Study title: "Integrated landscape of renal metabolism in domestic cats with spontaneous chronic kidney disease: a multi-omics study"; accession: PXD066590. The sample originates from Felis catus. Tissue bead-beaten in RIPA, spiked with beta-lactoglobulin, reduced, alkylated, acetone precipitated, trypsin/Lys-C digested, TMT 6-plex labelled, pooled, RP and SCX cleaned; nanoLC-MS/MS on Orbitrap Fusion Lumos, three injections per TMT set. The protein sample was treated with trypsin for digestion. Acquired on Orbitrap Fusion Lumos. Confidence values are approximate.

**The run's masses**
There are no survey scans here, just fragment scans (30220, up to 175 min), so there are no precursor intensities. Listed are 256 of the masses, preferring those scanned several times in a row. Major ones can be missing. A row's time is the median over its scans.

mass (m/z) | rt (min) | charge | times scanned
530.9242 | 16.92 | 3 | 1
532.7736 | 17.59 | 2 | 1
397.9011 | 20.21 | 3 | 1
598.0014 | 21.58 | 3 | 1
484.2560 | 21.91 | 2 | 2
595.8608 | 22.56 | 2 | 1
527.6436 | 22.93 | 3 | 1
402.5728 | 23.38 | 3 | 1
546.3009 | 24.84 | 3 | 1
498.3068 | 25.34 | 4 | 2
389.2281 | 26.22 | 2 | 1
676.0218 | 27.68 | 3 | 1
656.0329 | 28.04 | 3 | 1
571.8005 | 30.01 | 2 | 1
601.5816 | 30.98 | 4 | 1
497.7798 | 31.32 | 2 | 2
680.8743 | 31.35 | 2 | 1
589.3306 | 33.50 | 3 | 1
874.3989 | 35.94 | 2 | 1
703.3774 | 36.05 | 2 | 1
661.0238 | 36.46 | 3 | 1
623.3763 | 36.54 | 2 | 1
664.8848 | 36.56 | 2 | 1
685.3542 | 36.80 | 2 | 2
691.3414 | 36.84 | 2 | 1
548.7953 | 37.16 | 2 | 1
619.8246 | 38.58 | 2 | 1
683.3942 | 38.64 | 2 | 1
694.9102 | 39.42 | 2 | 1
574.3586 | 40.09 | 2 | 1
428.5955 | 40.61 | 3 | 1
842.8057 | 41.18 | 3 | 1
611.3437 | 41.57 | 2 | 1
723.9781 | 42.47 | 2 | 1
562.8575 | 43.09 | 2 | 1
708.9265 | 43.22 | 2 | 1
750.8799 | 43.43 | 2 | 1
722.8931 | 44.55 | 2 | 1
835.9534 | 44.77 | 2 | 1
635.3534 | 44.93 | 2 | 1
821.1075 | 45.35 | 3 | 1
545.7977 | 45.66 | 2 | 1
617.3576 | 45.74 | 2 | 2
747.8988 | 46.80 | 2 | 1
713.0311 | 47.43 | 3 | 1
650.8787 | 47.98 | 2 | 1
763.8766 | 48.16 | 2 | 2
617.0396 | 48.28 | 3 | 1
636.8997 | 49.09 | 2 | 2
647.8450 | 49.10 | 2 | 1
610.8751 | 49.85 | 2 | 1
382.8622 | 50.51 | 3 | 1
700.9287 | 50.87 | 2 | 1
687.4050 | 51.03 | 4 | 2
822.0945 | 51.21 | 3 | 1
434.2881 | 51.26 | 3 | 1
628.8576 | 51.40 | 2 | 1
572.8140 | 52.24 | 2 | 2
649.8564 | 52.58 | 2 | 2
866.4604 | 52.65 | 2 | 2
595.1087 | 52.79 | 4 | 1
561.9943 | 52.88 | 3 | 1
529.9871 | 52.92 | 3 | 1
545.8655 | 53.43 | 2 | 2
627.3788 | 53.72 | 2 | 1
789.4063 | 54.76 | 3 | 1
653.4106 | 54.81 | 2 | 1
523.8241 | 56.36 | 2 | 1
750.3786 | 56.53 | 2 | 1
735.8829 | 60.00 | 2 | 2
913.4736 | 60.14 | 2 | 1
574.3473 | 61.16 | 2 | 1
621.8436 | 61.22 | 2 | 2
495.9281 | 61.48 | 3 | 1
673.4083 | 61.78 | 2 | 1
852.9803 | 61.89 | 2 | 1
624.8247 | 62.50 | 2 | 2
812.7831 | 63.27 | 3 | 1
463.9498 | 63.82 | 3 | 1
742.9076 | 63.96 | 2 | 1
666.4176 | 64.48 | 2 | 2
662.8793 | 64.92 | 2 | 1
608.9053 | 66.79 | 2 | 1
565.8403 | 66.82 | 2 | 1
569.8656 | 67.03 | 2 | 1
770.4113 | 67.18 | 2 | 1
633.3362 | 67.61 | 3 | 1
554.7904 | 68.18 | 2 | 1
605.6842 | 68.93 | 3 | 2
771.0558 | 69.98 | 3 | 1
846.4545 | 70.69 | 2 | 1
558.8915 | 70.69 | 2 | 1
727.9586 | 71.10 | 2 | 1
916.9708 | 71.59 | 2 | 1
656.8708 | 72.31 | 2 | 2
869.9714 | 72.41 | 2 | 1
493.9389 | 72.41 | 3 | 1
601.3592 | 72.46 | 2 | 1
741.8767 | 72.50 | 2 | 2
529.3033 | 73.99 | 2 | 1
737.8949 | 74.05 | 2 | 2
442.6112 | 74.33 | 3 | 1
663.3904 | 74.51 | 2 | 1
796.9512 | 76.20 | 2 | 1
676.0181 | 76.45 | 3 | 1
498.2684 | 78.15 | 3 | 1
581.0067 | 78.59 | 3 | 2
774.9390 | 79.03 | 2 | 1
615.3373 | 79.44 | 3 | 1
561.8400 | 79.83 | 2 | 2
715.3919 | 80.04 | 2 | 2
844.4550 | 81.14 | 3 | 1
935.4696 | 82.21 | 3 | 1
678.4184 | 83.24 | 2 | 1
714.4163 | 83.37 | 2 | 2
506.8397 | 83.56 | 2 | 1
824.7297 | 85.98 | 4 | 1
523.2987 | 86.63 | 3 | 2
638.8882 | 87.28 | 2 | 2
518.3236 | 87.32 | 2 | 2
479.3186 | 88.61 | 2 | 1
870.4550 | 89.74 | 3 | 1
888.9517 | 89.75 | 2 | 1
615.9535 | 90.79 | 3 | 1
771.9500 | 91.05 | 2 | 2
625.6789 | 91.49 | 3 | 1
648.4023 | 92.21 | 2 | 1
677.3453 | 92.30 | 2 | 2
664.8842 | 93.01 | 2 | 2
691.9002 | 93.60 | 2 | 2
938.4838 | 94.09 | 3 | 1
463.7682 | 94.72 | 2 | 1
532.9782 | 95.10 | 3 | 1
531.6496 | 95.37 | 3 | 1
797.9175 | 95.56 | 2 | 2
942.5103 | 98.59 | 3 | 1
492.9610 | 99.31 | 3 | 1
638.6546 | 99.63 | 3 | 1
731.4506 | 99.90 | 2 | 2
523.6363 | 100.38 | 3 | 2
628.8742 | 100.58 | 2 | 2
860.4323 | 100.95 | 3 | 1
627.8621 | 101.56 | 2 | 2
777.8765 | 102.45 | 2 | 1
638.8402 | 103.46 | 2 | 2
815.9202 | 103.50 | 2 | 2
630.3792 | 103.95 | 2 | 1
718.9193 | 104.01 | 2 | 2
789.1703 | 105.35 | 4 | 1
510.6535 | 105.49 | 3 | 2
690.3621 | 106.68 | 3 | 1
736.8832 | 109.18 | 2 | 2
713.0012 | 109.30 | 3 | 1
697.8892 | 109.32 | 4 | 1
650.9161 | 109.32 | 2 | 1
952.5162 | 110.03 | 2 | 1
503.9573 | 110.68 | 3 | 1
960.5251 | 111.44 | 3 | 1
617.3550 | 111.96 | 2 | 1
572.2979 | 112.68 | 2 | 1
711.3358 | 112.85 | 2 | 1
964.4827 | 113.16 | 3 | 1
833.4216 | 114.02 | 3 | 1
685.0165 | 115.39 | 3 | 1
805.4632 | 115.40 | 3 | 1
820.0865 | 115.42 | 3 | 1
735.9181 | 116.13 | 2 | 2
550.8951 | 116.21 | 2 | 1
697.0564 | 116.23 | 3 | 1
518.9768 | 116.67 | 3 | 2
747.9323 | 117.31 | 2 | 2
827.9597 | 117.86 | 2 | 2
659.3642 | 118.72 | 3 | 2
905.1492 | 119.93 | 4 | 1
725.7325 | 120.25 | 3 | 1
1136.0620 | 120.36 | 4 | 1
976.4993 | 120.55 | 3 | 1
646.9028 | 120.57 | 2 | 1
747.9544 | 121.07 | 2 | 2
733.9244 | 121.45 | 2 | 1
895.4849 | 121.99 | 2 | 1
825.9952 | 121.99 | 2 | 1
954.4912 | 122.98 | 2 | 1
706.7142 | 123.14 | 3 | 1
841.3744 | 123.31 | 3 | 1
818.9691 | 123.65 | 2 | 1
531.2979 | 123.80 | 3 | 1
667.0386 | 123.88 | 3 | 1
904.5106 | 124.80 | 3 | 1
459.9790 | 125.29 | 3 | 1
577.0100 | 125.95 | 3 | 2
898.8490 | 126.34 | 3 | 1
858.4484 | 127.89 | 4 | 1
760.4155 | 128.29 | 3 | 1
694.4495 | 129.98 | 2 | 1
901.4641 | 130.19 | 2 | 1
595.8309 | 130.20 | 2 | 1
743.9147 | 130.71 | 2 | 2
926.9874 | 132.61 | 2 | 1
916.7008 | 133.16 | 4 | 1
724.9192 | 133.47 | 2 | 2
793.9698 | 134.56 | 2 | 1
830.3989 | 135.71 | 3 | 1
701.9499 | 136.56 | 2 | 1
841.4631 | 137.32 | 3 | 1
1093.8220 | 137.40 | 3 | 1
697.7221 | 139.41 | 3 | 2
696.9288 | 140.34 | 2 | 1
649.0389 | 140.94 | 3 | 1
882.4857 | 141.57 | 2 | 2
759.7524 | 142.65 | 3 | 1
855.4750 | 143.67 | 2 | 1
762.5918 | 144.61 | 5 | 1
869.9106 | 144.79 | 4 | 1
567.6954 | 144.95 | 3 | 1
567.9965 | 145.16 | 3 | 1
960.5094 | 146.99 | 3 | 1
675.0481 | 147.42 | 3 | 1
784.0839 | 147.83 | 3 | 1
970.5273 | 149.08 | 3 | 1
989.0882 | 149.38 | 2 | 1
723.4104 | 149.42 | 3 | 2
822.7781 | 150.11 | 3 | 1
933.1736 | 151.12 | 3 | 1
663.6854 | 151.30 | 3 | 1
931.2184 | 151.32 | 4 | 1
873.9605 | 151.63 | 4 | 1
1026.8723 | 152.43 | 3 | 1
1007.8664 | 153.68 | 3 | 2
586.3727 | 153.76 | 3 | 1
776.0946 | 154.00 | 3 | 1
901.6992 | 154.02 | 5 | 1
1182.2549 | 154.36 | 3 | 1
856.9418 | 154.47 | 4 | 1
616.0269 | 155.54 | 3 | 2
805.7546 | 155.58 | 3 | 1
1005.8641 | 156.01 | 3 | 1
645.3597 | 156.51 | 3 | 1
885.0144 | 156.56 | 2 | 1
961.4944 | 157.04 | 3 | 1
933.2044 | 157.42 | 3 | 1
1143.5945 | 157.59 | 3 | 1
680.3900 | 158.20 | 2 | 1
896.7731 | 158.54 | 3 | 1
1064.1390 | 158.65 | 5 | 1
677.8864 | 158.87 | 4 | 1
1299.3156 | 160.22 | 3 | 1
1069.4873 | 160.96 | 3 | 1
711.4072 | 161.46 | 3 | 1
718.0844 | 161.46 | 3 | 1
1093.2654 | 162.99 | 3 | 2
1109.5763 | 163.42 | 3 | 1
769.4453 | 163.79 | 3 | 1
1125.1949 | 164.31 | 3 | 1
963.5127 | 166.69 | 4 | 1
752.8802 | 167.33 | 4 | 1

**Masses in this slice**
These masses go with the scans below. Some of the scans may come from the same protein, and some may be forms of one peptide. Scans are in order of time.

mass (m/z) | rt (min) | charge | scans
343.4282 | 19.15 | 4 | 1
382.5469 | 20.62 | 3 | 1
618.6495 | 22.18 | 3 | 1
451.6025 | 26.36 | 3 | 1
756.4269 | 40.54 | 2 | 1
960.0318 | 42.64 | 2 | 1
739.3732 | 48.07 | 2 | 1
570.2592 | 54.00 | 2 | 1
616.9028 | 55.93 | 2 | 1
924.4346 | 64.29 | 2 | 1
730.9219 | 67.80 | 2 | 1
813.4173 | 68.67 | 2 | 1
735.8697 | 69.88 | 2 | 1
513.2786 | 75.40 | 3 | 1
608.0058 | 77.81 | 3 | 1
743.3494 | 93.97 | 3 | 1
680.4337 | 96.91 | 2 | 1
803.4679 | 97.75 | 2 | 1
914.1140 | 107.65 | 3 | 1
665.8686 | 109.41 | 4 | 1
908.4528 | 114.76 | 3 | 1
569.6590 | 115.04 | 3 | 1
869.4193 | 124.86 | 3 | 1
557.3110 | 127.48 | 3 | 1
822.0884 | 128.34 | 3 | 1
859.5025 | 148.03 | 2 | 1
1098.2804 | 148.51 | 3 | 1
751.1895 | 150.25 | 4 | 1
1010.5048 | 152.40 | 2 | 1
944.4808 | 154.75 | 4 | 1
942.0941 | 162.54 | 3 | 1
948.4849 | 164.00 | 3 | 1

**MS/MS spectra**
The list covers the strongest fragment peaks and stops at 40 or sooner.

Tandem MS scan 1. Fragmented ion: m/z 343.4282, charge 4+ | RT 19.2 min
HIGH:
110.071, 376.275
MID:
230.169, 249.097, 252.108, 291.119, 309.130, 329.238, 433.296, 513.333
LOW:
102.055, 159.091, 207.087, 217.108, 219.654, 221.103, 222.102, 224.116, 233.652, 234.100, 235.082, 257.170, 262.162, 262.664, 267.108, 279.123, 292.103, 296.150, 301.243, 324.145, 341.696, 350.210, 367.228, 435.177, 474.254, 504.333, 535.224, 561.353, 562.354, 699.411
Ion assignments: y1 +K[TMT6plex] (376.275), y2 +H (513.333), y2 2+ (257.170), y3 +W (699.411), y3 2+ (350.210), b2 +HN (252.108), b3 +G (309.130), b5 +PE (535.224), y3-NH3 2+ (341.696), y5-H2O 2+ (474.254), b2-H2O (234.100), b2-NH3 (235.082), b3-H2O (291.119), b3-NH3 (292.103), a2 (224.116), internal-EH-H2O (249.097), internal-EH (267.108), internal-HW-CO (296.150), internal-HW (324.145), immonium E (102.055), immonium H (110.071), immonium W (159.091), whole tag (230.169)
Proposed sequence: HNGPEHWHK[TMT6plex]
Confidence: 99%
Protein: Carbonic anhydrase (CA2, A0ABI7XXV4)

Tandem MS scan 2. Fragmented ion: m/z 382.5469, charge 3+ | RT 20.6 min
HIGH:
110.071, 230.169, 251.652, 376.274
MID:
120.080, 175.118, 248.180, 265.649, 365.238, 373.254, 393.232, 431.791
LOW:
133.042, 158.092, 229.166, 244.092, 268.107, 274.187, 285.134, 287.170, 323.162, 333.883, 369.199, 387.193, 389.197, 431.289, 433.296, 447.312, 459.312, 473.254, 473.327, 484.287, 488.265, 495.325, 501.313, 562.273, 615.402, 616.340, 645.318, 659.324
Ion assignments: y1 +R (175.118), y2 +V (274.187), y3 +V (373.254), y4 +Q (501.313), y5 +D (616.340), b1 +[TMT6plex]-Y (393.232), b2 2+ +H (265.649), b3 +D (645.318), b3 2+ (323.162), b4 2+ +Q (387.193), y1-NH3 (158.092), y4-NH3 (484.287), a1 (365.238), immonium H (110.071), whole tag (230.169)
Proposed sequence: [TMT6plex]-YHDQVVR
Confidence: 99%
Protein: Leukotriene A(4) hydrolase (LTA4H, A0ABI7XWI5)

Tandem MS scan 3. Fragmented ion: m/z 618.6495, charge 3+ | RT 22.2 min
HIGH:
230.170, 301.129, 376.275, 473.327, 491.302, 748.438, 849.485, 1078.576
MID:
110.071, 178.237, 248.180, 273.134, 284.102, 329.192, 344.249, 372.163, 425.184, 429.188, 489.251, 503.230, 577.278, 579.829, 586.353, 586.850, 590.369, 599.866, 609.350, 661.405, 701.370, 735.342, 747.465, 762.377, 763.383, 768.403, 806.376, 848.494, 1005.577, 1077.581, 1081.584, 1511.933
Ion assignments: no ion series assigned
Proposed sequence: no confident match

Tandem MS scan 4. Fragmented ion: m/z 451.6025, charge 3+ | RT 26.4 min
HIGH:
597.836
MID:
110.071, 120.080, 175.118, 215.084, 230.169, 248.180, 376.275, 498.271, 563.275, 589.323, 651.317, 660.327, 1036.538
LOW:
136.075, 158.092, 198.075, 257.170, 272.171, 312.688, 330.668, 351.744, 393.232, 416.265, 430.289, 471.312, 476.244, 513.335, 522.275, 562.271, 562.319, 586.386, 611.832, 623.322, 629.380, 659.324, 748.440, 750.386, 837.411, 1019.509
Ion assignments: y1 +K[TMT6plex] (376.275), y4 2+ +VAR (351.744), y5 2+ +E (416.265), b1 +[TMT6plex]-Y (393.232), b2 +E (522.275), b3 +E (651.317), b4 +V (750.386), y3-NH3 (586.386), a3 (623.322), immonium Y (136.075), whole tag (230.169)
Proposed sequence: [TMT6plex]-YEEVARK[TMT6plex]
Confidence: 98%
Protein: Tropomyosin 1 (TPM1, A0ABI7YWB5)

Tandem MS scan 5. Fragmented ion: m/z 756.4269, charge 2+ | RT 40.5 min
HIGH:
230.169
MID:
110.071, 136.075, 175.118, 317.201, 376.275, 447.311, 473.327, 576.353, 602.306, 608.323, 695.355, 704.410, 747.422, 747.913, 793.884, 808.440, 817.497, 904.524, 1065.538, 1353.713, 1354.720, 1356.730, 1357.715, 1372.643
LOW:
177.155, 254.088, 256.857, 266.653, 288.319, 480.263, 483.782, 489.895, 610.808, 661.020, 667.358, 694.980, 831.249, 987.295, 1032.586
Ion assignments: y1 +K[TMT6plex] (376.275), y2 +A (447.311), y3 +E (576.353), y4 +Q (704.410), y5 +L (817.497), y6 +S (904.524), y7 +Q (1032.586), b1 +[TMT6plex]-S (317.201), b2 +Y (480.263), b3 +Q (608.323), b4 +S (695.355), b5 +L (808.440), b7 +QE (1065.538), a4 (667.358), parent-H2O 2+ (747.422), parent-NH3 2+ (747.913), immonium Y (136.075), whole tag (230.169)
Proposed sequence: [TMT6plex]-SYQSLQEAK[TMT6plex]
Confidence: 99%
Protein: Receptor expression-enhancing protein (REEP3, A0ABI7YJI4)

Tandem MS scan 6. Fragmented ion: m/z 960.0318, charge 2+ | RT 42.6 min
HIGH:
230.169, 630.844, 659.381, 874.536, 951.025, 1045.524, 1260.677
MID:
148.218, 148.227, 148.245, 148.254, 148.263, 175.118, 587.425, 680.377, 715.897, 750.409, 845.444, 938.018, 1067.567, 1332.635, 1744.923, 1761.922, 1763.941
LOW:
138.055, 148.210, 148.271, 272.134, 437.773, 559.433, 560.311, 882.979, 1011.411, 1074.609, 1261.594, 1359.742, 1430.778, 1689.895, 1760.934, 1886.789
Ion assignments: y1 +R (175.118), y5 (560.311), y6 +V (659.381), y8 +AD (845.444), y10 +AE (1045.524), y12 +TD (1261.594), y13 +A (1332.635), b1 +[TMT6plex]-K[TMT6plex] (587.425), b4 +ATD (874.536), b6 +AE (1074.609), b8 +AD (1260.677), b8 2+ (630.844), b9 +V (1359.742), b9 2+ (680.377), b10 +A (1430.778), b10 2+ (715.897), b13 +SLN (1744.923), y2-NH3 (272.134), b11-H2O 2+ (750.409), a1 (559.433), parent-H2O 2+ (951.025), whole tag (230.169)
Proposed sequence: [TMT6plex]-K[TMT6plex]ATDAEADVASLNR
Confidence: 99%
Protein: Tropomyosin 1 (TPM1, A0ABI7YWB5)

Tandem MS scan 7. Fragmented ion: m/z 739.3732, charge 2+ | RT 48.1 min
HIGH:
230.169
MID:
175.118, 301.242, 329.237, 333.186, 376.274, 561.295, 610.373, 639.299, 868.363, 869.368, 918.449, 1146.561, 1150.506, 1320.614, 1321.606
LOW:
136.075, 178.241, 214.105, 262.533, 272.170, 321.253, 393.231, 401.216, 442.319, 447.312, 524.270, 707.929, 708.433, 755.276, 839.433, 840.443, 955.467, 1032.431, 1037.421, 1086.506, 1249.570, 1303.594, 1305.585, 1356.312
Ion assignments: y1 +K[TMT6plex] (376.274), y2 +A (447.312), y3 +Y (610.373), y5 +ND (839.433), b1 +[TMT6plex]-Y (393.231), b2 +M (524.270), b3 +D (639.299), b5 +ND (868.363), immonium Y (136.075), whole tag (230.169)
Proposed sequence: [TMT6plex]-YMDNDYAK[TMT6plex]
Confidence: 99%
Protein: Gamma-soluble NSF attachment protein (NAPG, A0ABI7W8V1)

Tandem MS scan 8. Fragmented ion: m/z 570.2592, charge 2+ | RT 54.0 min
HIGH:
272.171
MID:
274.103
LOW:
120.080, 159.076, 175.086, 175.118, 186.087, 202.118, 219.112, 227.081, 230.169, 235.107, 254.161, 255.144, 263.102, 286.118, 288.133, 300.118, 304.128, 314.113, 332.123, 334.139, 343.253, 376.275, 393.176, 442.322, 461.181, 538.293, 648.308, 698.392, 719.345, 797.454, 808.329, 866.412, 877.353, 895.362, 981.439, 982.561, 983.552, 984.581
Ion assignments: y1 +R (175.118), y2 +P (272.171), y5 +NFD (648.308), y6 +A (719.345), y7 +F (866.412), y8 +D (981.439), b2 +SA (159.076), b3 +D (274.103), y2-H2O (254.161), y2-NH3 (255.144), internal-AN (186.087), internal-FA (219.112), internal-DF-CO (235.107), internal-DF (263.102), internal-ADF (334.139), immonium F (120.080)
Proposed sequence: SADFANFDPR
Confidence: 99%
Protein: Carbonic anhydrase (CA2, A0ABI7XXV4)

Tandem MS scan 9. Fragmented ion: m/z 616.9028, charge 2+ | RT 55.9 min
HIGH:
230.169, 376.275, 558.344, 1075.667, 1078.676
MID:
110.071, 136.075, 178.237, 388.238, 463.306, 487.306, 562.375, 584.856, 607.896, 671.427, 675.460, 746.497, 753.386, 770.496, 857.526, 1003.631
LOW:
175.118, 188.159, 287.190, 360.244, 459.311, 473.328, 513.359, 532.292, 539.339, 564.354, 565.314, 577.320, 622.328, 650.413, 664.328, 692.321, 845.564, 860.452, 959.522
Ion assignments: y1 +K[TMT6plex] (376.275), y2 +S (463.306), y3 +V (562.375), y4 +L (675.460), y5 +A (746.497), y6 +V (845.564), b1 +[TMT6plex]-G (287.190), b2 +T (388.238), b3 +V (487.306), b4 +A (558.344), b5 +L (671.427), b6 +V (770.496), b7 +S (857.526), a2 (360.244), a3 (459.311), parent-H2O 2+ (607.896), whole tag (230.169)
Proposed sequence: [TMT6plex]-GTVALVSK[TMT6plex]
Confidence: 99%
Protein: GrpE protein homolog (GRPEL1, A0ABI7ZW97)

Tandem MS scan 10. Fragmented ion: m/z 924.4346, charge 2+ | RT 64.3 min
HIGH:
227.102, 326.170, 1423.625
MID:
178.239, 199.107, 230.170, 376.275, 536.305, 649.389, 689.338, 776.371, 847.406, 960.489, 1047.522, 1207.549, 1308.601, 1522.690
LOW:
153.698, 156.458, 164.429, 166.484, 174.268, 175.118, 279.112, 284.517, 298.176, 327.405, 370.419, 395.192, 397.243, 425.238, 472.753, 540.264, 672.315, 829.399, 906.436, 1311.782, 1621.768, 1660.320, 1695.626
Ion assignments: y1 +R (175.118), y6 (689.338), y7 +S (776.371), y8 +A (847.406), y9 +L (960.489), y10 +S (1047.522), y11 +C[Carbamidomethyl] (1207.549), y12 +T (1308.601), y13 +D (1423.625), y14 +V (1522.690), y15 +V (1621.768), b2 +PE (227.102), b3 +V (326.170), b4 +V (425.238), b5 +D (540.264), y6-NH3 (672.315), y8-H2O (829.399), a2 (199.107), a3 (298.176), a4 (397.243)
Proposed sequence: PEVVDTC[Carbamidomethyl]SLASPASVC[Carbamidomethyl]R
Confidence: 99%
Protein: Leukotriene A(4) hydrolase (LTA4H, A0ABI7XWI5)

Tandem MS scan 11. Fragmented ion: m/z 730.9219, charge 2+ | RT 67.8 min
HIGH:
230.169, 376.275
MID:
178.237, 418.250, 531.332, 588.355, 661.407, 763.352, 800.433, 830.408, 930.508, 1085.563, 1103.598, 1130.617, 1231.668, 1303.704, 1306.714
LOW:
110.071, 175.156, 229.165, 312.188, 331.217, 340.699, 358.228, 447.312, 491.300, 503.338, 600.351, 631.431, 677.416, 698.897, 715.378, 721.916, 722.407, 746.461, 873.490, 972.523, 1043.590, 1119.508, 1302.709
Ion assignments: y1 +K[TMT6plex] (376.275), y2 +A (447.312), y4 +IA (631.431), y5 +D (746.461), y8 +LED (1103.598), b1 +[TMT6plex]-Q (358.228), b3 +LE (600.351), b4 +D (715.378), b5 +D (830.408), b8 +IAA (1085.563), y7-H2O (972.523), parent-H2O 2+ (721.916), parent-NH3 2+ (722.407), whole tag (230.169)
Proposed sequence: [TMT6plex]-QLEDDIAAK[TMT6plex]
Confidence: 99%
Protein: Tropomyosin 1 (TPM1, A0ABI7YWB5)

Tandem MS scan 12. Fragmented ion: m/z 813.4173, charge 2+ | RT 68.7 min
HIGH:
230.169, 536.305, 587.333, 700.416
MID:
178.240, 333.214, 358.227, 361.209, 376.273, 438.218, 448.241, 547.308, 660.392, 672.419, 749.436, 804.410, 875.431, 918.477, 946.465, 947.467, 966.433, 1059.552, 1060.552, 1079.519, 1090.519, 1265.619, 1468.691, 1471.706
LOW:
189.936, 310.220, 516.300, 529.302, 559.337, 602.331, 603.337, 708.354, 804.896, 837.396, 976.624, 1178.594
Ion assignments: y1 +K[TMT6plex] (376.273), y2 +C[Carbamidomethyl] (536.305), y4 +GD (708.354), y5 +E (837.396), y6 +E (966.433), y7 +I (1079.519), y8 +V (1178.594), y9 +S (1265.619), b1 +[TMT6plex]-M (361.209), b2 +S (448.241), b3 +V (547.308), b4 +I (660.392), b6 +EE (918.477), b8 +GD (1090.519), b3-H2O (529.302), a1 (333.214), parent-H2O 2+ (804.410), parent-NH3 2+ (804.896), whole tag (230.169)
Proposed sequence: [TMT6plex]-MSVIEEGDC[Carbamidomethyl]K[TMT6plex]
Confidence: 99%
Protein: Alpha-1,4 glucan phosphorylase (PYGL, A0ABI7VWS2)

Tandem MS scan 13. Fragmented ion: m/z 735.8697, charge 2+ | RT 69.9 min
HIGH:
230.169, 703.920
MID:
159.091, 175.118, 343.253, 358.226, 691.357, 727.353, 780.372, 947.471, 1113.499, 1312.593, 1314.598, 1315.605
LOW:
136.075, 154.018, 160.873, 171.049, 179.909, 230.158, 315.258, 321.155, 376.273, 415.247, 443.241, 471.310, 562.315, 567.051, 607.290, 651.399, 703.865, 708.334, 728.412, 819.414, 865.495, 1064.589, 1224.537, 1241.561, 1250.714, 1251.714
Ion assignments: y1 +R (175.118), y5 (780.372), y8 +GFE (1113.499), b1 +[TMT6plex]-Q (358.226), b2 +G (415.247), b3 +F (562.315), b4 +E (691.357), b5 +Q (819.414), b6 +Q (947.471), y2-NH3 (321.155), parent-NH3 2+ (727.353), immonium Y (136.075), immonium W (159.091), whole tag (230.169)
Proposed sequence: [TMT6plex]-QGFEQQWYR
Confidence: 99%
Protein: Beta-glucuronidase (GUSB, O97524)

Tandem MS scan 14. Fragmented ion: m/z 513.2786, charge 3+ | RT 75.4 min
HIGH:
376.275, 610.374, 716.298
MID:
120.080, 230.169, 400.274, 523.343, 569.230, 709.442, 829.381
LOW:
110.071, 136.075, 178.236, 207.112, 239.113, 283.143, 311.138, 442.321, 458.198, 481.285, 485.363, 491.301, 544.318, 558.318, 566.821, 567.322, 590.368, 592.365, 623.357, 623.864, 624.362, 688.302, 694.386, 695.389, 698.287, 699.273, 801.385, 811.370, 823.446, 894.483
Ion assignments: y1 +K[TMT6plex] (376.275), y2 +F (523.343), y3 +S (610.374), y4 +V (709.442), b2 +TH (239.113), b5 +SDQ (569.230), b6 +F (716.298), b7 +L (829.381), y3-H2O (592.365), b6-H2O (698.287), b6-NH3 (699.273), b7-H2O (811.370), a6 (688.302), a7 (801.385), immonium H (110.071), immonium F (120.080), whole tag (230.169)
Proposed sequence: THSDQFLVSFK[TMT6plex]
Confidence: 99%
Protein: ATP synthase subunit gamma (ATP5F1C, A0ABI7YGW2)

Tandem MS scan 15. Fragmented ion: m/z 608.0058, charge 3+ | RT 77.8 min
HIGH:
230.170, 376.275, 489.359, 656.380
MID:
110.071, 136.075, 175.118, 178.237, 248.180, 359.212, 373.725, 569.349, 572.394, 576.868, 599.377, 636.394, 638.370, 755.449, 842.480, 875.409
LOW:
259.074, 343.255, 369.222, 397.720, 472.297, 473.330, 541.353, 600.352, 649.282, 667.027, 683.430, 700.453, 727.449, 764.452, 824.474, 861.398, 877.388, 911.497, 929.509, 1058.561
Ion assignments: y1 +K[TMT6plex] (376.275), y2 +L (489.359), y3 +M[Oxidation] (636.394), y4 +Q (764.452), b1 +[TMT6plex]-E (359.212), b3 +PI (569.349), b4 +S (656.380), b5 +V (755.449), b6 +S (842.480), b7 +S (929.509), b8 +E (1058.561), y3-CH4SO (572.394), y4-CH4SO (700.453), b4-H2O (638.370), b6-H2O (824.474), b7-H2O (911.497), a3 (541.353), a5 (727.449), whole tag (230.170)
Proposed sequence: [TMT6plex]-EPISVSSEQM[Oxidation]LK[TMT6plex]
Confidence: 99%
Protein: Carbonic anhydrase (CA2, A0ABI7XXV4)

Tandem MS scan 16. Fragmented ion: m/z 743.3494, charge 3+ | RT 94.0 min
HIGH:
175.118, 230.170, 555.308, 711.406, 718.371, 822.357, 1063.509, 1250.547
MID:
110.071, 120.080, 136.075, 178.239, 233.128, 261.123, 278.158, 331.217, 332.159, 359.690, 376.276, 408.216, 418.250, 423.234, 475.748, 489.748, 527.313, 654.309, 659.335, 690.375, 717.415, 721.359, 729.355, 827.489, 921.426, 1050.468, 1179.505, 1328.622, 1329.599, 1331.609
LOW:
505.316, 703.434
Ion assignments: y1 +R (175.118), y6 (822.357), y7 +V (921.426), y8 +E (1050.468), y9 +E (1179.505), y10 +A (1250.547), b1 +[TMT6plex]-T (331.217), b2 +S (418.250), b3 +H (555.308), b3 2+ (278.158), b4 +Y (718.371), b4 2+ (359.690), b5 2+ +P (408.216), b6 2+ +Y (489.748), b9 2+ +AEE (654.309), a3 (527.313), a4 (690.375), internal-YP-CO (233.128), internal-YP (261.123), internal-PYA (332.159), immonium H (110.071), immonium Y (136.075), whole tag (230.170)
Proposed sequence: [TMT6plex]-TSHYPYAEEVMQLC[Carbamidomethyl]DR
Confidence: 99%
Protein: Beta-glucuronidase (GUSB, O97524)

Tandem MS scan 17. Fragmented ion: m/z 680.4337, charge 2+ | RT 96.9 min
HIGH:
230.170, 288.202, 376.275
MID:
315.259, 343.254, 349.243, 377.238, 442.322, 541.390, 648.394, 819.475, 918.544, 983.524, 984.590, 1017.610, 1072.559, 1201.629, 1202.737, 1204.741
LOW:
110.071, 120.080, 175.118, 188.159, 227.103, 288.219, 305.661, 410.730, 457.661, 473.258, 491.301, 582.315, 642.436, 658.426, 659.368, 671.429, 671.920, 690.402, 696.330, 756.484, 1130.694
Ion assignments: y1 +K[TMT6plex] (376.275), y2 +D (491.301), y5 +TNL (819.475), y6 +V (918.544), y7 +V (1017.610), b1 +[TMT6plex]-L (343.254), b2 +V (442.322), b3 +V (541.390), b4 +T (642.436), b5 +N (756.484), b7 +LD (984.590), a1 (315.259), parent-H2O 2+ (671.429), parent-NH3 2+ (671.920), whole tag (230.170)
Proposed sequence: [TMT6plex]-LVVTNLDK[TMT6plex]
Confidence: 99%
Protein: Nck-associated protein 1 (NCKAP1, A0ABI7Z1X5)

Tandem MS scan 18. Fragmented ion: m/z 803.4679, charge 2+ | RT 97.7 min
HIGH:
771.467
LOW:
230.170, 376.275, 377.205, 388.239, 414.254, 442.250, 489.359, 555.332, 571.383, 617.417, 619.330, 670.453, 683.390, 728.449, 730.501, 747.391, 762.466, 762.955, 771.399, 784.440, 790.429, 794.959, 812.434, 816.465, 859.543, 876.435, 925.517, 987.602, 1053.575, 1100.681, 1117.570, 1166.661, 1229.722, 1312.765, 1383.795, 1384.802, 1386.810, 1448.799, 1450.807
Ion assignments: y1 +K[TMT6plex] (376.275), y2 +L (489.359), y3 +Q (617.417), y4 +I (730.501), y5 +E (859.543), y6 +Q (987.602), y7 +I (1100.681), y8 +E (1229.722), b1 +[TMT6plex]-M[Oxidation] (377.205), b3 +EI (619.330), b4 +Q (747.391), b5 +E (876.435), b7 +IQ (1117.570), b2-CH4SO (442.250), b3-CH4SO (555.332), b4-CH4SO (683.390), b5-CH4SO (812.434), b6-CH4SO (925.517), b7-CH4SO (1053.575), b8-CH4SO (1166.661), parent-CH4SO 2+ (771.467), parent-NH3 2+ (794.959), whole tag (230.170)
Proposed sequence: [TMT6plex]-M[Oxidation]EIQEIQLK[TMT6plex]
Confidence: 50%
Close rivals: [TMT6plex]-M[Oxidation]ELQEIQLK[TMT6plex] (confidence 50%)
Protein: Tropomyosin 1 (TPM1, A0ABI7YWB5)

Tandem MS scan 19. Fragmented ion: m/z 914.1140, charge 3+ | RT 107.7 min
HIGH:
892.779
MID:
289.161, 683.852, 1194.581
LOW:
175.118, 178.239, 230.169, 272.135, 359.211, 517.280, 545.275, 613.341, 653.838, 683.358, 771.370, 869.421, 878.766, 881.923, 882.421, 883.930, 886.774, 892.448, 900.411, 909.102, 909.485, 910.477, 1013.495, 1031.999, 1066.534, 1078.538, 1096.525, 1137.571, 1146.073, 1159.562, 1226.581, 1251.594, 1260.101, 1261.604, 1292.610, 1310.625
Ion assignments: y1 +R (175.118), y2 +N (289.161), y8 (910.477), y11 2+ +NWR (683.852), b1 +[TMT6plex]-E (359.211), b3 +GE (545.275), b5 +PE (771.370), b6 +E (900.411), b7 +L (1013.495), b19 2+ (1226.581), y2-NH3 (272.135), b8-CH4SO (1096.525), b10-CH4SO (1310.625), parent-CH4SO 3+ (892.779), whole tag (230.169)
Proposed sequence: [TMT6plex]-EGEPEELM[Oxidation]VDNWRPAQPLN[Deamidated]NR
Confidence: 85%
Close rivals: [TMT6plex]-EGEPEELM[Oxidation]VDN[Deamidated]WRPAQPLNNR (confidence 5%)
Protein: Carbonic anhydrase (CA2, A0ABI7XXV4)

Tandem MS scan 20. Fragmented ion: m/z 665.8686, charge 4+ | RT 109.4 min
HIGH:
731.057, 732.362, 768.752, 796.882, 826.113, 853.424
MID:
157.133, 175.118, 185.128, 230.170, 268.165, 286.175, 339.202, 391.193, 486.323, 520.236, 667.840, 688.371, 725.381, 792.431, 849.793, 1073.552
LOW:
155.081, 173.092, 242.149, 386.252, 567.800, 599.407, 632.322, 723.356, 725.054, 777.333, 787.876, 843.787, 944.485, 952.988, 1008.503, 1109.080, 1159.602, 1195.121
Ion assignments: y1 +R (175.118), y3 +SE (391.193), y4 +E (520.236), y7 +AAD (777.333), y8 2+ +K[TMT6plex] (567.800), y9 2+ +E (632.322), y10 2+ +A (667.840), y11 2+ +E (732.362), y12 2+ +E (796.882), y13 2+ +L (853.424), y14 3+ +K[TMT6plex] (688.371), y15 3+ +Q (731.057), y16 3+ +L (768.752), y17 3+ +A (792.431), y18 3+ +T (826.113), y19 3+ +A (849.793), b2 +LA (185.128), b3 +T (286.175), y11-H2O 2+ (723.356), y12-H2O 2+ (787.876), b3-H2O (268.165), b4-H2O (339.202), a2 (157.133), internal-AT-H2O (155.081), internal-AT (173.092), internal-LQ (242.149), internal-QK[TMT6plex] (486.323), internal-LQK[TMT6plex] (599.407), whole tag (230.170)
Proposed sequence: LATALQK[TMT6plex]LEEAEK[TMT6plex]AADESER
Confidence: 99%
Protein: Tropomyosin 1 (TPM1, A0ABI7YWB5)

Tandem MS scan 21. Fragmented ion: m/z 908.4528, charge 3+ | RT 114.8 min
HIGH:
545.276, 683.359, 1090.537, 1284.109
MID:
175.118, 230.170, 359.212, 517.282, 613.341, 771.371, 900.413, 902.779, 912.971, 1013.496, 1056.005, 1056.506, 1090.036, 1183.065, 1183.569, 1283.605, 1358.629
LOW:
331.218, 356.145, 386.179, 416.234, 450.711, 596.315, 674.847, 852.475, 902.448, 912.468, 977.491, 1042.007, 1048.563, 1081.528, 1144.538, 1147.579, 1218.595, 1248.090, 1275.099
Compared with scan 19, this peptide measures about 16.98 Da lighter. The peaks in common include that scan's b1, b3, b5, b6, b7 and y1.
Ion assignments: y1 +R (175.118), y5 (613.341), y11 2+ (683.359), y15 2+ (912.468), y18 2+ +PEE (1090.036), y20 2+ +GE (1183.065), b1 +[TMT6plex]-E (359.212), b2 +G (416.234), b3 +E (545.276), b5 +PE (771.371), b6 +E (900.413), b7 +L (1013.496), b8 +M (1144.538), b10 +VD (1358.629), b16 2+ (1056.005), y3-NH3 (386.179), y5-NH3 (596.315), y9-NH3 (1048.563), y11-NH3 2+ (674.847), y18-NH3 2+ (1081.528), a1 (331.218), a3 (517.282), parent-H2O 3+ (902.448), parent-NH3 3+ (902.779), internal-EPE (356.145), whole tag (230.170), y15 2+ 13C (912.971), b16 2+ 13C (1056.506), y18 2+ 13C (1090.537), y20 2+ 13C (1183.569)
Proposed sequence: [TMT6plex]-EGEPEELMVDNWRPAQPLNNR
Confidence: 99%
Protein: Carbonic anhydrase (CA2, A0ABI7XXV4)

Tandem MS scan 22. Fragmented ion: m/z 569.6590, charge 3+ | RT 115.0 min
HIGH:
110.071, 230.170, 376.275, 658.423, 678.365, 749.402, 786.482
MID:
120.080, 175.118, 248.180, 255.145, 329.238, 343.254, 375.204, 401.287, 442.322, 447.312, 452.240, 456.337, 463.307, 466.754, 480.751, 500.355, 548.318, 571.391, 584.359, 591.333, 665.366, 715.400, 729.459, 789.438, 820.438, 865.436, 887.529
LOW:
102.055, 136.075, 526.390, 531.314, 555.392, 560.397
Ion assignments: y1 +R (175.118), y3 +II (401.287), y4 +V (500.355), y5 +A (571.391), y6 +S (658.423), y7 +A (729.459), y8 +G (786.482), y9 +T (887.529), b4 (678.365), b5 +A (749.402), b6 +A (820.438), b3-H2O (531.314), immonium E (102.055), immonium F (120.080), whole tag (230.170)
Proposed sequence: [TMT6plex]-AFTEAATGASAVIIR
Confidence: 99%
Protein: Vacuolar protein sorting 13 homolog A (VPS13A, A0ABI7YWS2)

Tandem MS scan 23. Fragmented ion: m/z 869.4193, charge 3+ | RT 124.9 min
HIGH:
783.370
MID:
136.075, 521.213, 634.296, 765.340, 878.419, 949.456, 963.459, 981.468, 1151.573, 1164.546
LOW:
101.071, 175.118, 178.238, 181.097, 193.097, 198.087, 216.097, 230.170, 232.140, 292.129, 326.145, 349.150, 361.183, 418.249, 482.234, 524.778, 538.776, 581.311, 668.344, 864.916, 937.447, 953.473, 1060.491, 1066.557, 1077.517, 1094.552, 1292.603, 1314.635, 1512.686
Ion assignments: y1 +R (175.118), y2 +G (232.140), y3 +E (361.183), y3 2+ (181.097), y4 +C[Carbamidomethyl] (521.213), y5 +L (634.296), y6 +M (765.340), y7 +L (878.419), y8 +A (949.456), y9 +Q (1077.517), y10 +S (1164.546), y11 +Q (1292.603), y13 +GY (1512.686), b2 +[TMT6plex]-ST (418.249), b3 +Y (581.311), b4 +S (668.344), b5 +D (783.370), b7 +PT (981.468), b8 +I (1094.552), b9 +G (1151.573), b10 +Y (1314.635), y9-NH3 (1060.491), b7-H2O (963.459), a7 (953.473), a8 (1066.557), internal-QS-H2O (198.087), internal-QS (216.097), internal-YQ (292.129), internal-GYQ (349.150), immonium Q (101.071), immonium Y (136.075), whole tag (230.170)
Proposed sequence: [TMT6plex]-STYSDPTIGYQSQALMLC[Carbamidomethyl]EGR
Confidence: 99%
Protein: Galectin-3-binding protein (LGALS3BP, A0ABI7Y9R3)

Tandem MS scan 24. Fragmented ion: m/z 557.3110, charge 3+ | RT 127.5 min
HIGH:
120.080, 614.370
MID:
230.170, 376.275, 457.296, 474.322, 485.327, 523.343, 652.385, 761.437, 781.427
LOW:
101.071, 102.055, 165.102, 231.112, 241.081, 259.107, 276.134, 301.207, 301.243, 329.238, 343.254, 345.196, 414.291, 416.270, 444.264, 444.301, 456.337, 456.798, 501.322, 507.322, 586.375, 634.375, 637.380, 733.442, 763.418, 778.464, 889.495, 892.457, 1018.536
Ion assignments: y1 +K[TMT6plex] (376.275), y2 +F (523.343), y3 +E (652.385), y4 +E (781.427), b1 +[TMT6plex]-A (301.207), b2 +L (414.291), b3 +A (485.327), b4 +E (614.370), b5 +F (761.437), b6 +Q (889.495), b7 +E (1018.536), y3-H2O (634.375), y4-H2O (763.418), y5-NH3 (892.457), a4 (586.375), a5 (733.442), internal-FQ (276.134), immonium Q (101.071), immonium E (102.055), immonium F (120.080), whole tag (230.170)
Proposed sequence: [TMT6plex]-ALAEFQEEFK[TMT6plex]
Confidence: 99%
Protein: Tetraspanin (TSPAN8, A0ABI7WRJ1)

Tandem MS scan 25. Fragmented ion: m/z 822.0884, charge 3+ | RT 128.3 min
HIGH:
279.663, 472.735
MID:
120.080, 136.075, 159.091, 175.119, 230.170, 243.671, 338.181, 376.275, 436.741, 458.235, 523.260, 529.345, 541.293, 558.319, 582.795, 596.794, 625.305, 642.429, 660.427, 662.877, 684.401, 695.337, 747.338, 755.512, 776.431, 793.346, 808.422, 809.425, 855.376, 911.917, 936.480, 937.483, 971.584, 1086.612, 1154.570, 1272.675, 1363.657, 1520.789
Ion assignments: y1 +R (175.119), y4 +LQI (529.345), y5 +L (642.429), y6 +L (755.512), y8 +SE (971.584), y9 +D (1086.612), y11 +GE (1272.675), y13 +TF (1520.789), b3 +[TMT6plex]-GRD (558.319), b3 2+ (279.663), b7 2+ (472.735), b8 2+ +T (523.260), b9 2+ +F (596.794), b10 2+ +G (625.305), b12 2+ +ED (747.338), b14 2+ +SE (855.376), b15 2+ +L (911.917), b3-NH3 (541.293), immonium F (120.080), whole tag (230.170)
Proposed sequence: [TMT6plex]-GRDPSSDTFGEDSELLLQIR
Confidence: 99%
Protein: SUMO-activating enzyme subunit 1 (SAE1, A0ABI8AEC6)

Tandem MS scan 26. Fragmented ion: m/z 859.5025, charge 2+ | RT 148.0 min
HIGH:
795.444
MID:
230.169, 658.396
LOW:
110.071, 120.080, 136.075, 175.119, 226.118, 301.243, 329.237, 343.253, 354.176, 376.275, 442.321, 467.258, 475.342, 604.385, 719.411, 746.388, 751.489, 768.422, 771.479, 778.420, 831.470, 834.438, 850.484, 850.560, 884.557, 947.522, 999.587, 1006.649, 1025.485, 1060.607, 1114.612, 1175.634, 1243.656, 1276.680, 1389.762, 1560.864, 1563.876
Ion assignments: y1 +K[TMT6plex] (376.275), y2 +V (475.342), y3 +E (604.385), y4 +D (719.411), y5 +D (834.438), y6 +I (947.522), y7 +L (1060.607), y8 +D (1175.634), y9 +T (1276.680), y10 +L (1389.762), b1 +[TMT6plex]-V (329.237), b2 +L (442.321), b4 +TD (658.396), b5 +L (771.479), b6 +I (884.557), b7 +D (999.587), b8 +D (1114.612), b9 +E (1243.656), a1 (301.243), whole tag (230.169)
Proposed sequence: [TMT6plex]-VLTDLIDDEVK[TMT6plex]
Confidence: 99%
Protein: palmitoyl-protein hydrolase (LYPLAL1, A0ABI7W568)

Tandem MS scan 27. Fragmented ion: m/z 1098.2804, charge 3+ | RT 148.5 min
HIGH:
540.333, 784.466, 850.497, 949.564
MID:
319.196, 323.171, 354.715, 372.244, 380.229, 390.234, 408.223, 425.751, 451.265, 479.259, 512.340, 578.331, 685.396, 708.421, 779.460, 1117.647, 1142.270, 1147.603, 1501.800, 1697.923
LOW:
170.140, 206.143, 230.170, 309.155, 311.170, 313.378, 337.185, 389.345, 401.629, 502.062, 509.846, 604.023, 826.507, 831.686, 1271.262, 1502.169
Ion assignments: y6 (685.396), y7 +V (784.466), y10 +FTD (1147.603), y14 (1501.800), y16 +PV (1697.923), b2 +[TMT6plex]-AA (372.244), b4 +PA (540.333), b6 +PA (708.421), b7 +A (779.460), b8 +A (850.497), b9 +V (949.564), b11 +PA (1117.647), a4 (512.340), internal-PGPG (309.155), internal-APAA (311.170), internal-PAPG (323.171), internal-APAP (337.185), internal-PAPAA (408.223), internal-PAPAAA (479.259), whole tag (230.170)
Proposed sequence: [TMT6plex]-AAPAPAAAVPAPGPGVAPVPTGVFTDVPVSNIR
Confidence: 90%
Protein: Acetyltransferase component of pyruvate dehydrogenase complex (DLAT, A0ABI7ZC99)

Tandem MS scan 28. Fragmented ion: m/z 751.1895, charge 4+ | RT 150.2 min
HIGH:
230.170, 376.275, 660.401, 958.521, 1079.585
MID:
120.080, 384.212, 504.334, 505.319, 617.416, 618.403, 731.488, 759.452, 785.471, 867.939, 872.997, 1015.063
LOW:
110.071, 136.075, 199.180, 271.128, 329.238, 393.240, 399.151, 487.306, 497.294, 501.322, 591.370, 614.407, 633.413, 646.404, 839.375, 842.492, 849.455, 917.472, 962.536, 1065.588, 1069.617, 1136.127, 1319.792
Ion assignments: y1 +K[TMT6plex] (376.275), y2 +Q[Deamidated] (505.319), y3 +L (618.403), y4 +L (731.488), y6 2+ +EI (487.306), b1 +[TMT6plex]-V (329.238), b3 +YV (591.370), b5 +EE (849.455), b6 +L (962.536), b7 +K[TMT6plex] (1319.792), b7 2+ (660.401), b9 2+ +PT (759.452), b13 2+ (958.521), b14 2+ +L (1015.063), b15 2+ +E (1079.585), b16 2+ +I (1136.127), internal-PEGD (399.151), immonium Y (136.075), whole tag (230.170)
Proposed sequence: [TMT6plex]-VYVEELK[TMT6plex]PTPEGDLEILLQ[Deamidated]K[TMT6plex]
Confidence: 90%
Close rivals: [TMT6plex]-VYVEELK[TMT6plex]PTPEGDLEILLQK[TMT6plex] selected as M+1 (confidence 5%)
Protein: Beta-lactoglobulin (LGB, P02754, Bos taurus), a common contaminant

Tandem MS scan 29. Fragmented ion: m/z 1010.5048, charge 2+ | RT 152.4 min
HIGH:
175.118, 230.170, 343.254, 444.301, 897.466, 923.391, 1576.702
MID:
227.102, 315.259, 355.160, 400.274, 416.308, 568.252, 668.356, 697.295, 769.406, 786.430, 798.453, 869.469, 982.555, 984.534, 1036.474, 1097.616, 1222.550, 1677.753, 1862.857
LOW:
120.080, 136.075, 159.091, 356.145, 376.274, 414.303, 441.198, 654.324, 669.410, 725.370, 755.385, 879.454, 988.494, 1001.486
Ion assignments: y1 +R (175.118), y4 +FMD (568.252), y5 +E (697.295), y7 +PE (923.391), y8 +L (1036.474), y9 +W (1222.550), y12 +PQE (1576.702), y13 +T (1677.753), b1 +[TMT6plex]-L (343.254), b2 +T (444.301), b4 +PQ (669.410), b5 +E (798.453), b6 +W (984.534), b7 +L (1097.616), a1 (315.259), a2 (416.308), internal-PE (227.102), internal-PQE (355.160), internal-PEE (356.145), internal-PQEWL (654.324), immonium F (120.080), immonium W (159.091), whole tag (230.170)
Proposed sequence: [TMT6plex]-LTPQEWLPEEFMDR
Confidence: 99%
Protein: Pyridine nucleotide-disulfide oxidoreductase domain-containing protein 2 (PYROXD2, A0ABI7YAR8)

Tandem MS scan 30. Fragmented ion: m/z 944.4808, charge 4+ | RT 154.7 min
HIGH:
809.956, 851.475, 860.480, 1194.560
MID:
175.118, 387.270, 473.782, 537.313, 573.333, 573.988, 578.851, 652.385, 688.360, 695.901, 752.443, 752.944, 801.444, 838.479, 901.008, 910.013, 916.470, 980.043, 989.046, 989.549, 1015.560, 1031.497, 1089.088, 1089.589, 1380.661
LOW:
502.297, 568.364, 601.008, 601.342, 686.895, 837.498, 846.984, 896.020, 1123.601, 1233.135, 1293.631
Ion assignments: y1 +R (175.118), y3 +VL (387.270), y4 +D (502.297), y5 +A (573.333), y6 +D (688.360), y7 +I (801.444), y8 +D (916.470), y9 +D (1031.497), y10 +Y (1194.560), y11 +V (1293.631), y12 +S (1380.661), b4 2+ (473.782), b6 2+ +PI (578.851), b7 2+ +F (652.385), b8 2+ +S (695.901), b9 2+ +L (752.443), b10 2+ +D (809.956), b11 2+ +T (860.480), b12 2+ +V (910.013), b14 2+ +AS (989.046), b16 2+ +AE (1089.088), b8-H2O 2+ (686.895), b11-H2O 2+ (851.475), b12-H2O 2+ (901.008), b14-H2O 2+ (980.043), b15-H2O 2+ (1015.560), b17-H2O 2+ (1123.601), b19-NH3 2+ (1233.135), b9 2+ 13C (752.944), b14 2+ 13C (989.549), b16 2+ 13C (1089.589)
Proposed sequence: [TMT6plex]-TEEK[TMT6plex]PIFSLDTVASAESMSVYDDIDADVLR
Confidence: 99%
Protein: ATP synthase subunit gamma (ATP5F1C, A0ABI7YGW2)

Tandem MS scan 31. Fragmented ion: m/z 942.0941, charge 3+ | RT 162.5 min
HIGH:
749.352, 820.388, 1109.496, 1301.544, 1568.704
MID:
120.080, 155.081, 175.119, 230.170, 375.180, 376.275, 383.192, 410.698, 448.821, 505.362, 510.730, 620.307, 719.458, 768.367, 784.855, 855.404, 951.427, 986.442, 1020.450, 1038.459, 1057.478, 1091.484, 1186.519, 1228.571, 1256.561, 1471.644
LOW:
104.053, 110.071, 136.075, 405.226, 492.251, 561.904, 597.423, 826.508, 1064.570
Ion assignments: y1 +R (175.119), y3 +VM (405.226), y6 +YAE (768.367), y7 +S (855.404), y8 +M (986.442), y9 +A (1057.478), y10 +E (1186.519), y11 +D (1301.544), y13 +GI (1471.644), y14 +P (1568.704), y14 2+ (784.855), b2 +[TMT6plex]-MM (492.251), b3 +Q (620.307), b4 +E (749.352), b5 +A (820.388), b6 +M (951.427), b7 +S (1038.459), b8 +A (1109.496), b9 +F (1256.561), b7-H2O (1020.450), b8-H2O (1091.484), a9 (1228.571), internal-PG (155.081), internal-PGID (383.192), immonium M (104.053), immonium F (120.080), immonium Y (136.075), whole tag (230.170)
Proposed sequence: [TMT6plex]-MMQEAMSAFPGIDEAMSYAEVMR
Confidence: 99%
Protein: ArsA/GET3 Anion-transporting ATPase-like domain-containing protein (GET3, A0ABI8AKK6)

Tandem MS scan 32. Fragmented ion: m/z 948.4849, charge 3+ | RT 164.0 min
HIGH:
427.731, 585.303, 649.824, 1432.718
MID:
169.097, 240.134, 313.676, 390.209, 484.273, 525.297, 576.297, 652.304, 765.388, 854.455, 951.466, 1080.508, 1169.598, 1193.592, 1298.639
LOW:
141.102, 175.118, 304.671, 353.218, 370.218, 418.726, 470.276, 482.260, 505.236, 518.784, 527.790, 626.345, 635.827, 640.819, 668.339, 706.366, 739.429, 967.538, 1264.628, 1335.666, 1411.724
Ion assignments: y1 +R (175.118), y3 +SQ (390.209), y4 +D (505.236), y5 +F (652.304), y6 +I (765.388), y7 +W (951.466), y8 +E (1080.508), y9 +L (1193.592), y10 +A (1264.628), y11 +A (1335.666), y11 2+ (668.339), y12 +P (1432.718), b3 +[TMT6plex]-GTH (525.297), b4 +T (626.345), b4 2+ (313.676), b5 +L (739.429), b5 2+ (370.218), b6 +D (854.455), b6 2+ (427.731), b7 +L (967.538), b7 2+ (484.273), b8 2+ +S (527.790), b9 +D (1169.598), b9 2+ (585.303), b10 +E (1298.639), b10 2+ (649.824), b11 +L (1411.724), b11 2+ (706.366), b4-H2O 2+ (304.671), b6-H2O 2+ (418.726), b8-H2O 2+ (518.784), b9-H2O 2+ (576.297), b10-H2O 2+ (640.819), internal-PA-CO (141.102), internal-PA (169.097), internal-PAA (240.134), internal-LPAA (353.218), internal-PAALE (482.260)
Proposed sequence: [TMT6plex]-GTHTLDLSDELPAALEWIFDSQR
Confidence: 99%
Protein: Galectin-3-binding protein (LGALS3BP, A0ABI7Y9R3)

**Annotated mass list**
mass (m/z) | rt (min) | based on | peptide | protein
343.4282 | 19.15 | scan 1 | HNGPEHWHK[TMT6plex] | CA2
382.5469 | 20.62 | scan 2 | [TMT6plex]-YHDQVVR | LTA4H
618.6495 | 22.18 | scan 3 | not assigned | -
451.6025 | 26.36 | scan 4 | [TMT6plex]-YEEVARK[TMT6plex] | TPM1
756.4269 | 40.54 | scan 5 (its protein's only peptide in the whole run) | [TMT6plex]-SYQSLQEAK[TMT6plex] | REEP3 (rests on one peptide)
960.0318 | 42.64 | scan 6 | [TMT6plex]-K[TMT6plex]ATDAEADVASLNR | TPM1
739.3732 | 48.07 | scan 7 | [TMT6plex]-YMDNDYAK[TMT6plex] | NAPG
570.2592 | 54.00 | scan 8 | SADFANFDPR | CA2
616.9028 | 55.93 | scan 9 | [TMT6plex]-GTVALVSK[TMT6plex] | GRPEL1
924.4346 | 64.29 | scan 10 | PEVVDTC[Carbamidomethyl]SLASPASVC[Carbamidomethyl]R | LTA4H
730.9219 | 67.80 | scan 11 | [TMT6plex]-QLEDDIAAK[TMT6plex] | TPM1
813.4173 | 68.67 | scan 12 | [TMT6plex]-MSVIEEGDC[Carbamidomethyl]K[TMT6plex] | PYGL
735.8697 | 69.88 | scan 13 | [TMT6plex]-QGFEQQWYR | GUSB
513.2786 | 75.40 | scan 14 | THSDQFLVSFK[TMT6plex] | ATP5F1C
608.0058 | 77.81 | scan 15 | [TMT6plex]-EPISVSSEQM[Oxidation]LK[TMT6plex] | CA2
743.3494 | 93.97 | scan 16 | [TMT6plex]-TSHYPYAEEVMQLC[Carbamidomethyl]DR | GUSB
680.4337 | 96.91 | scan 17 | [TMT6plex]-LVVTNLDK[TMT6plex] | NCKAP1
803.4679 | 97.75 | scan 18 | [TMT6plex]-M[Oxidation]EIQEIQLK[TMT6plex] (I or L uncertain) | TPM1
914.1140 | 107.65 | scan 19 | [TMT6plex]-EGEPEELM[Oxidation]VDNWRPAQPLN[Deamidated]NR (site uncertain) | CA2
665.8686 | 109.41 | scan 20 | LATALQK[TMT6plex]LEEAEK[TMT6plex]AADESER | TPM1
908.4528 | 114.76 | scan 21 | [TMT6plex]-EGEPEELMVDNWRPAQPLNNR | CA2
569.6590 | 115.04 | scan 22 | [TMT6plex]-AFTEAATGASAVIIR | VPS13A
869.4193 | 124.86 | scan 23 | [TMT6plex]-STYSDPTIGYQSQALMLC[Carbamidomethyl]EGR | LGALS3BP
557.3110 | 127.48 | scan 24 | [TMT6plex]-ALAEFQEEFK[TMT6plex] | TSPAN8
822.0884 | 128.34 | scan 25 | [TMT6plex]-GRDPSSDTFGEDSELLLQIR | SAE1
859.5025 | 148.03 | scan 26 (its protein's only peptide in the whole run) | [TMT6plex]-VLTDLIDDEVK[TMT6plex] | LYPLAL1 (rests on one peptide)
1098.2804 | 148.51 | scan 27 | [TMT6plex]-AAPAPAAAVPAPGPGVAPVPTGVFTDVPVSNIR | DLAT
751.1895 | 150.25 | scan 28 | [TMT6plex]-VYVEELK[TMT6plex]PTPEGDLEILLQ[Deamidated]K[TMT6plex] | LGB of Bos taurus, a contaminant
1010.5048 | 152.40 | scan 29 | [TMT6plex]-LTPQEWLPEEFMDR | PYROXD2
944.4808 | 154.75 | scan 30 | [TMT6plex]-TEEK[TMT6plex]PIFSLDTVASAESMSVYDDIDADVLR | ATP5F1C
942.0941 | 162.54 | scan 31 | [TMT6plex]-MMQEAMSAFPGIDEAMSYAEVMR | GET3
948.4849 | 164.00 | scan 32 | [TMT6plex]-GTHTLDLSDELPAALEWIFDSQR | LGALS3BP

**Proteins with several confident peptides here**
- Scans 1, 8, 15, 19 and 21: 4 peptides of Carbonic anhydrase (CA2, A0ABI7XXV4). These scans cover residues 10-18, 172-181, 213-224 and 233-253 of its 260 residues.
- Scans 2 and 10: 2 peptides of Leukotriene A(4) hydrolase (LTA4H, A0ABI7XWI5). These scans cover residues 2-18 and 589-595 of its 619 residues.
- Scans 4, 6, 11, 18 and 20: 5 peptides of Tropomyosin 1 (TPM1, A0ABI7YWB5). These scans cover residues 38-46, 119-132, 148-167, 183-191 and 204-210 of its 336 residues.
- Scans 13 and 16: 2 peptides of Beta-glucuronidase (GUSB, O97524). These scans cover residues 57-65 and 382-397 of its 651 residues.
- Scans 14 and 30: 2 peptides of ATP synthase subunit gamma (ATP5F1C, A0ABI7YGW2). These scans cover residues 144-154 and 198-227 of its 298 residues.
- Scans 23 and 32: 2 peptides of Galectin-3-binding protein (LGALS3BP, A0ABI7Y9R3). These scans cover residues 129-151 and 486-506 of its 562 residues.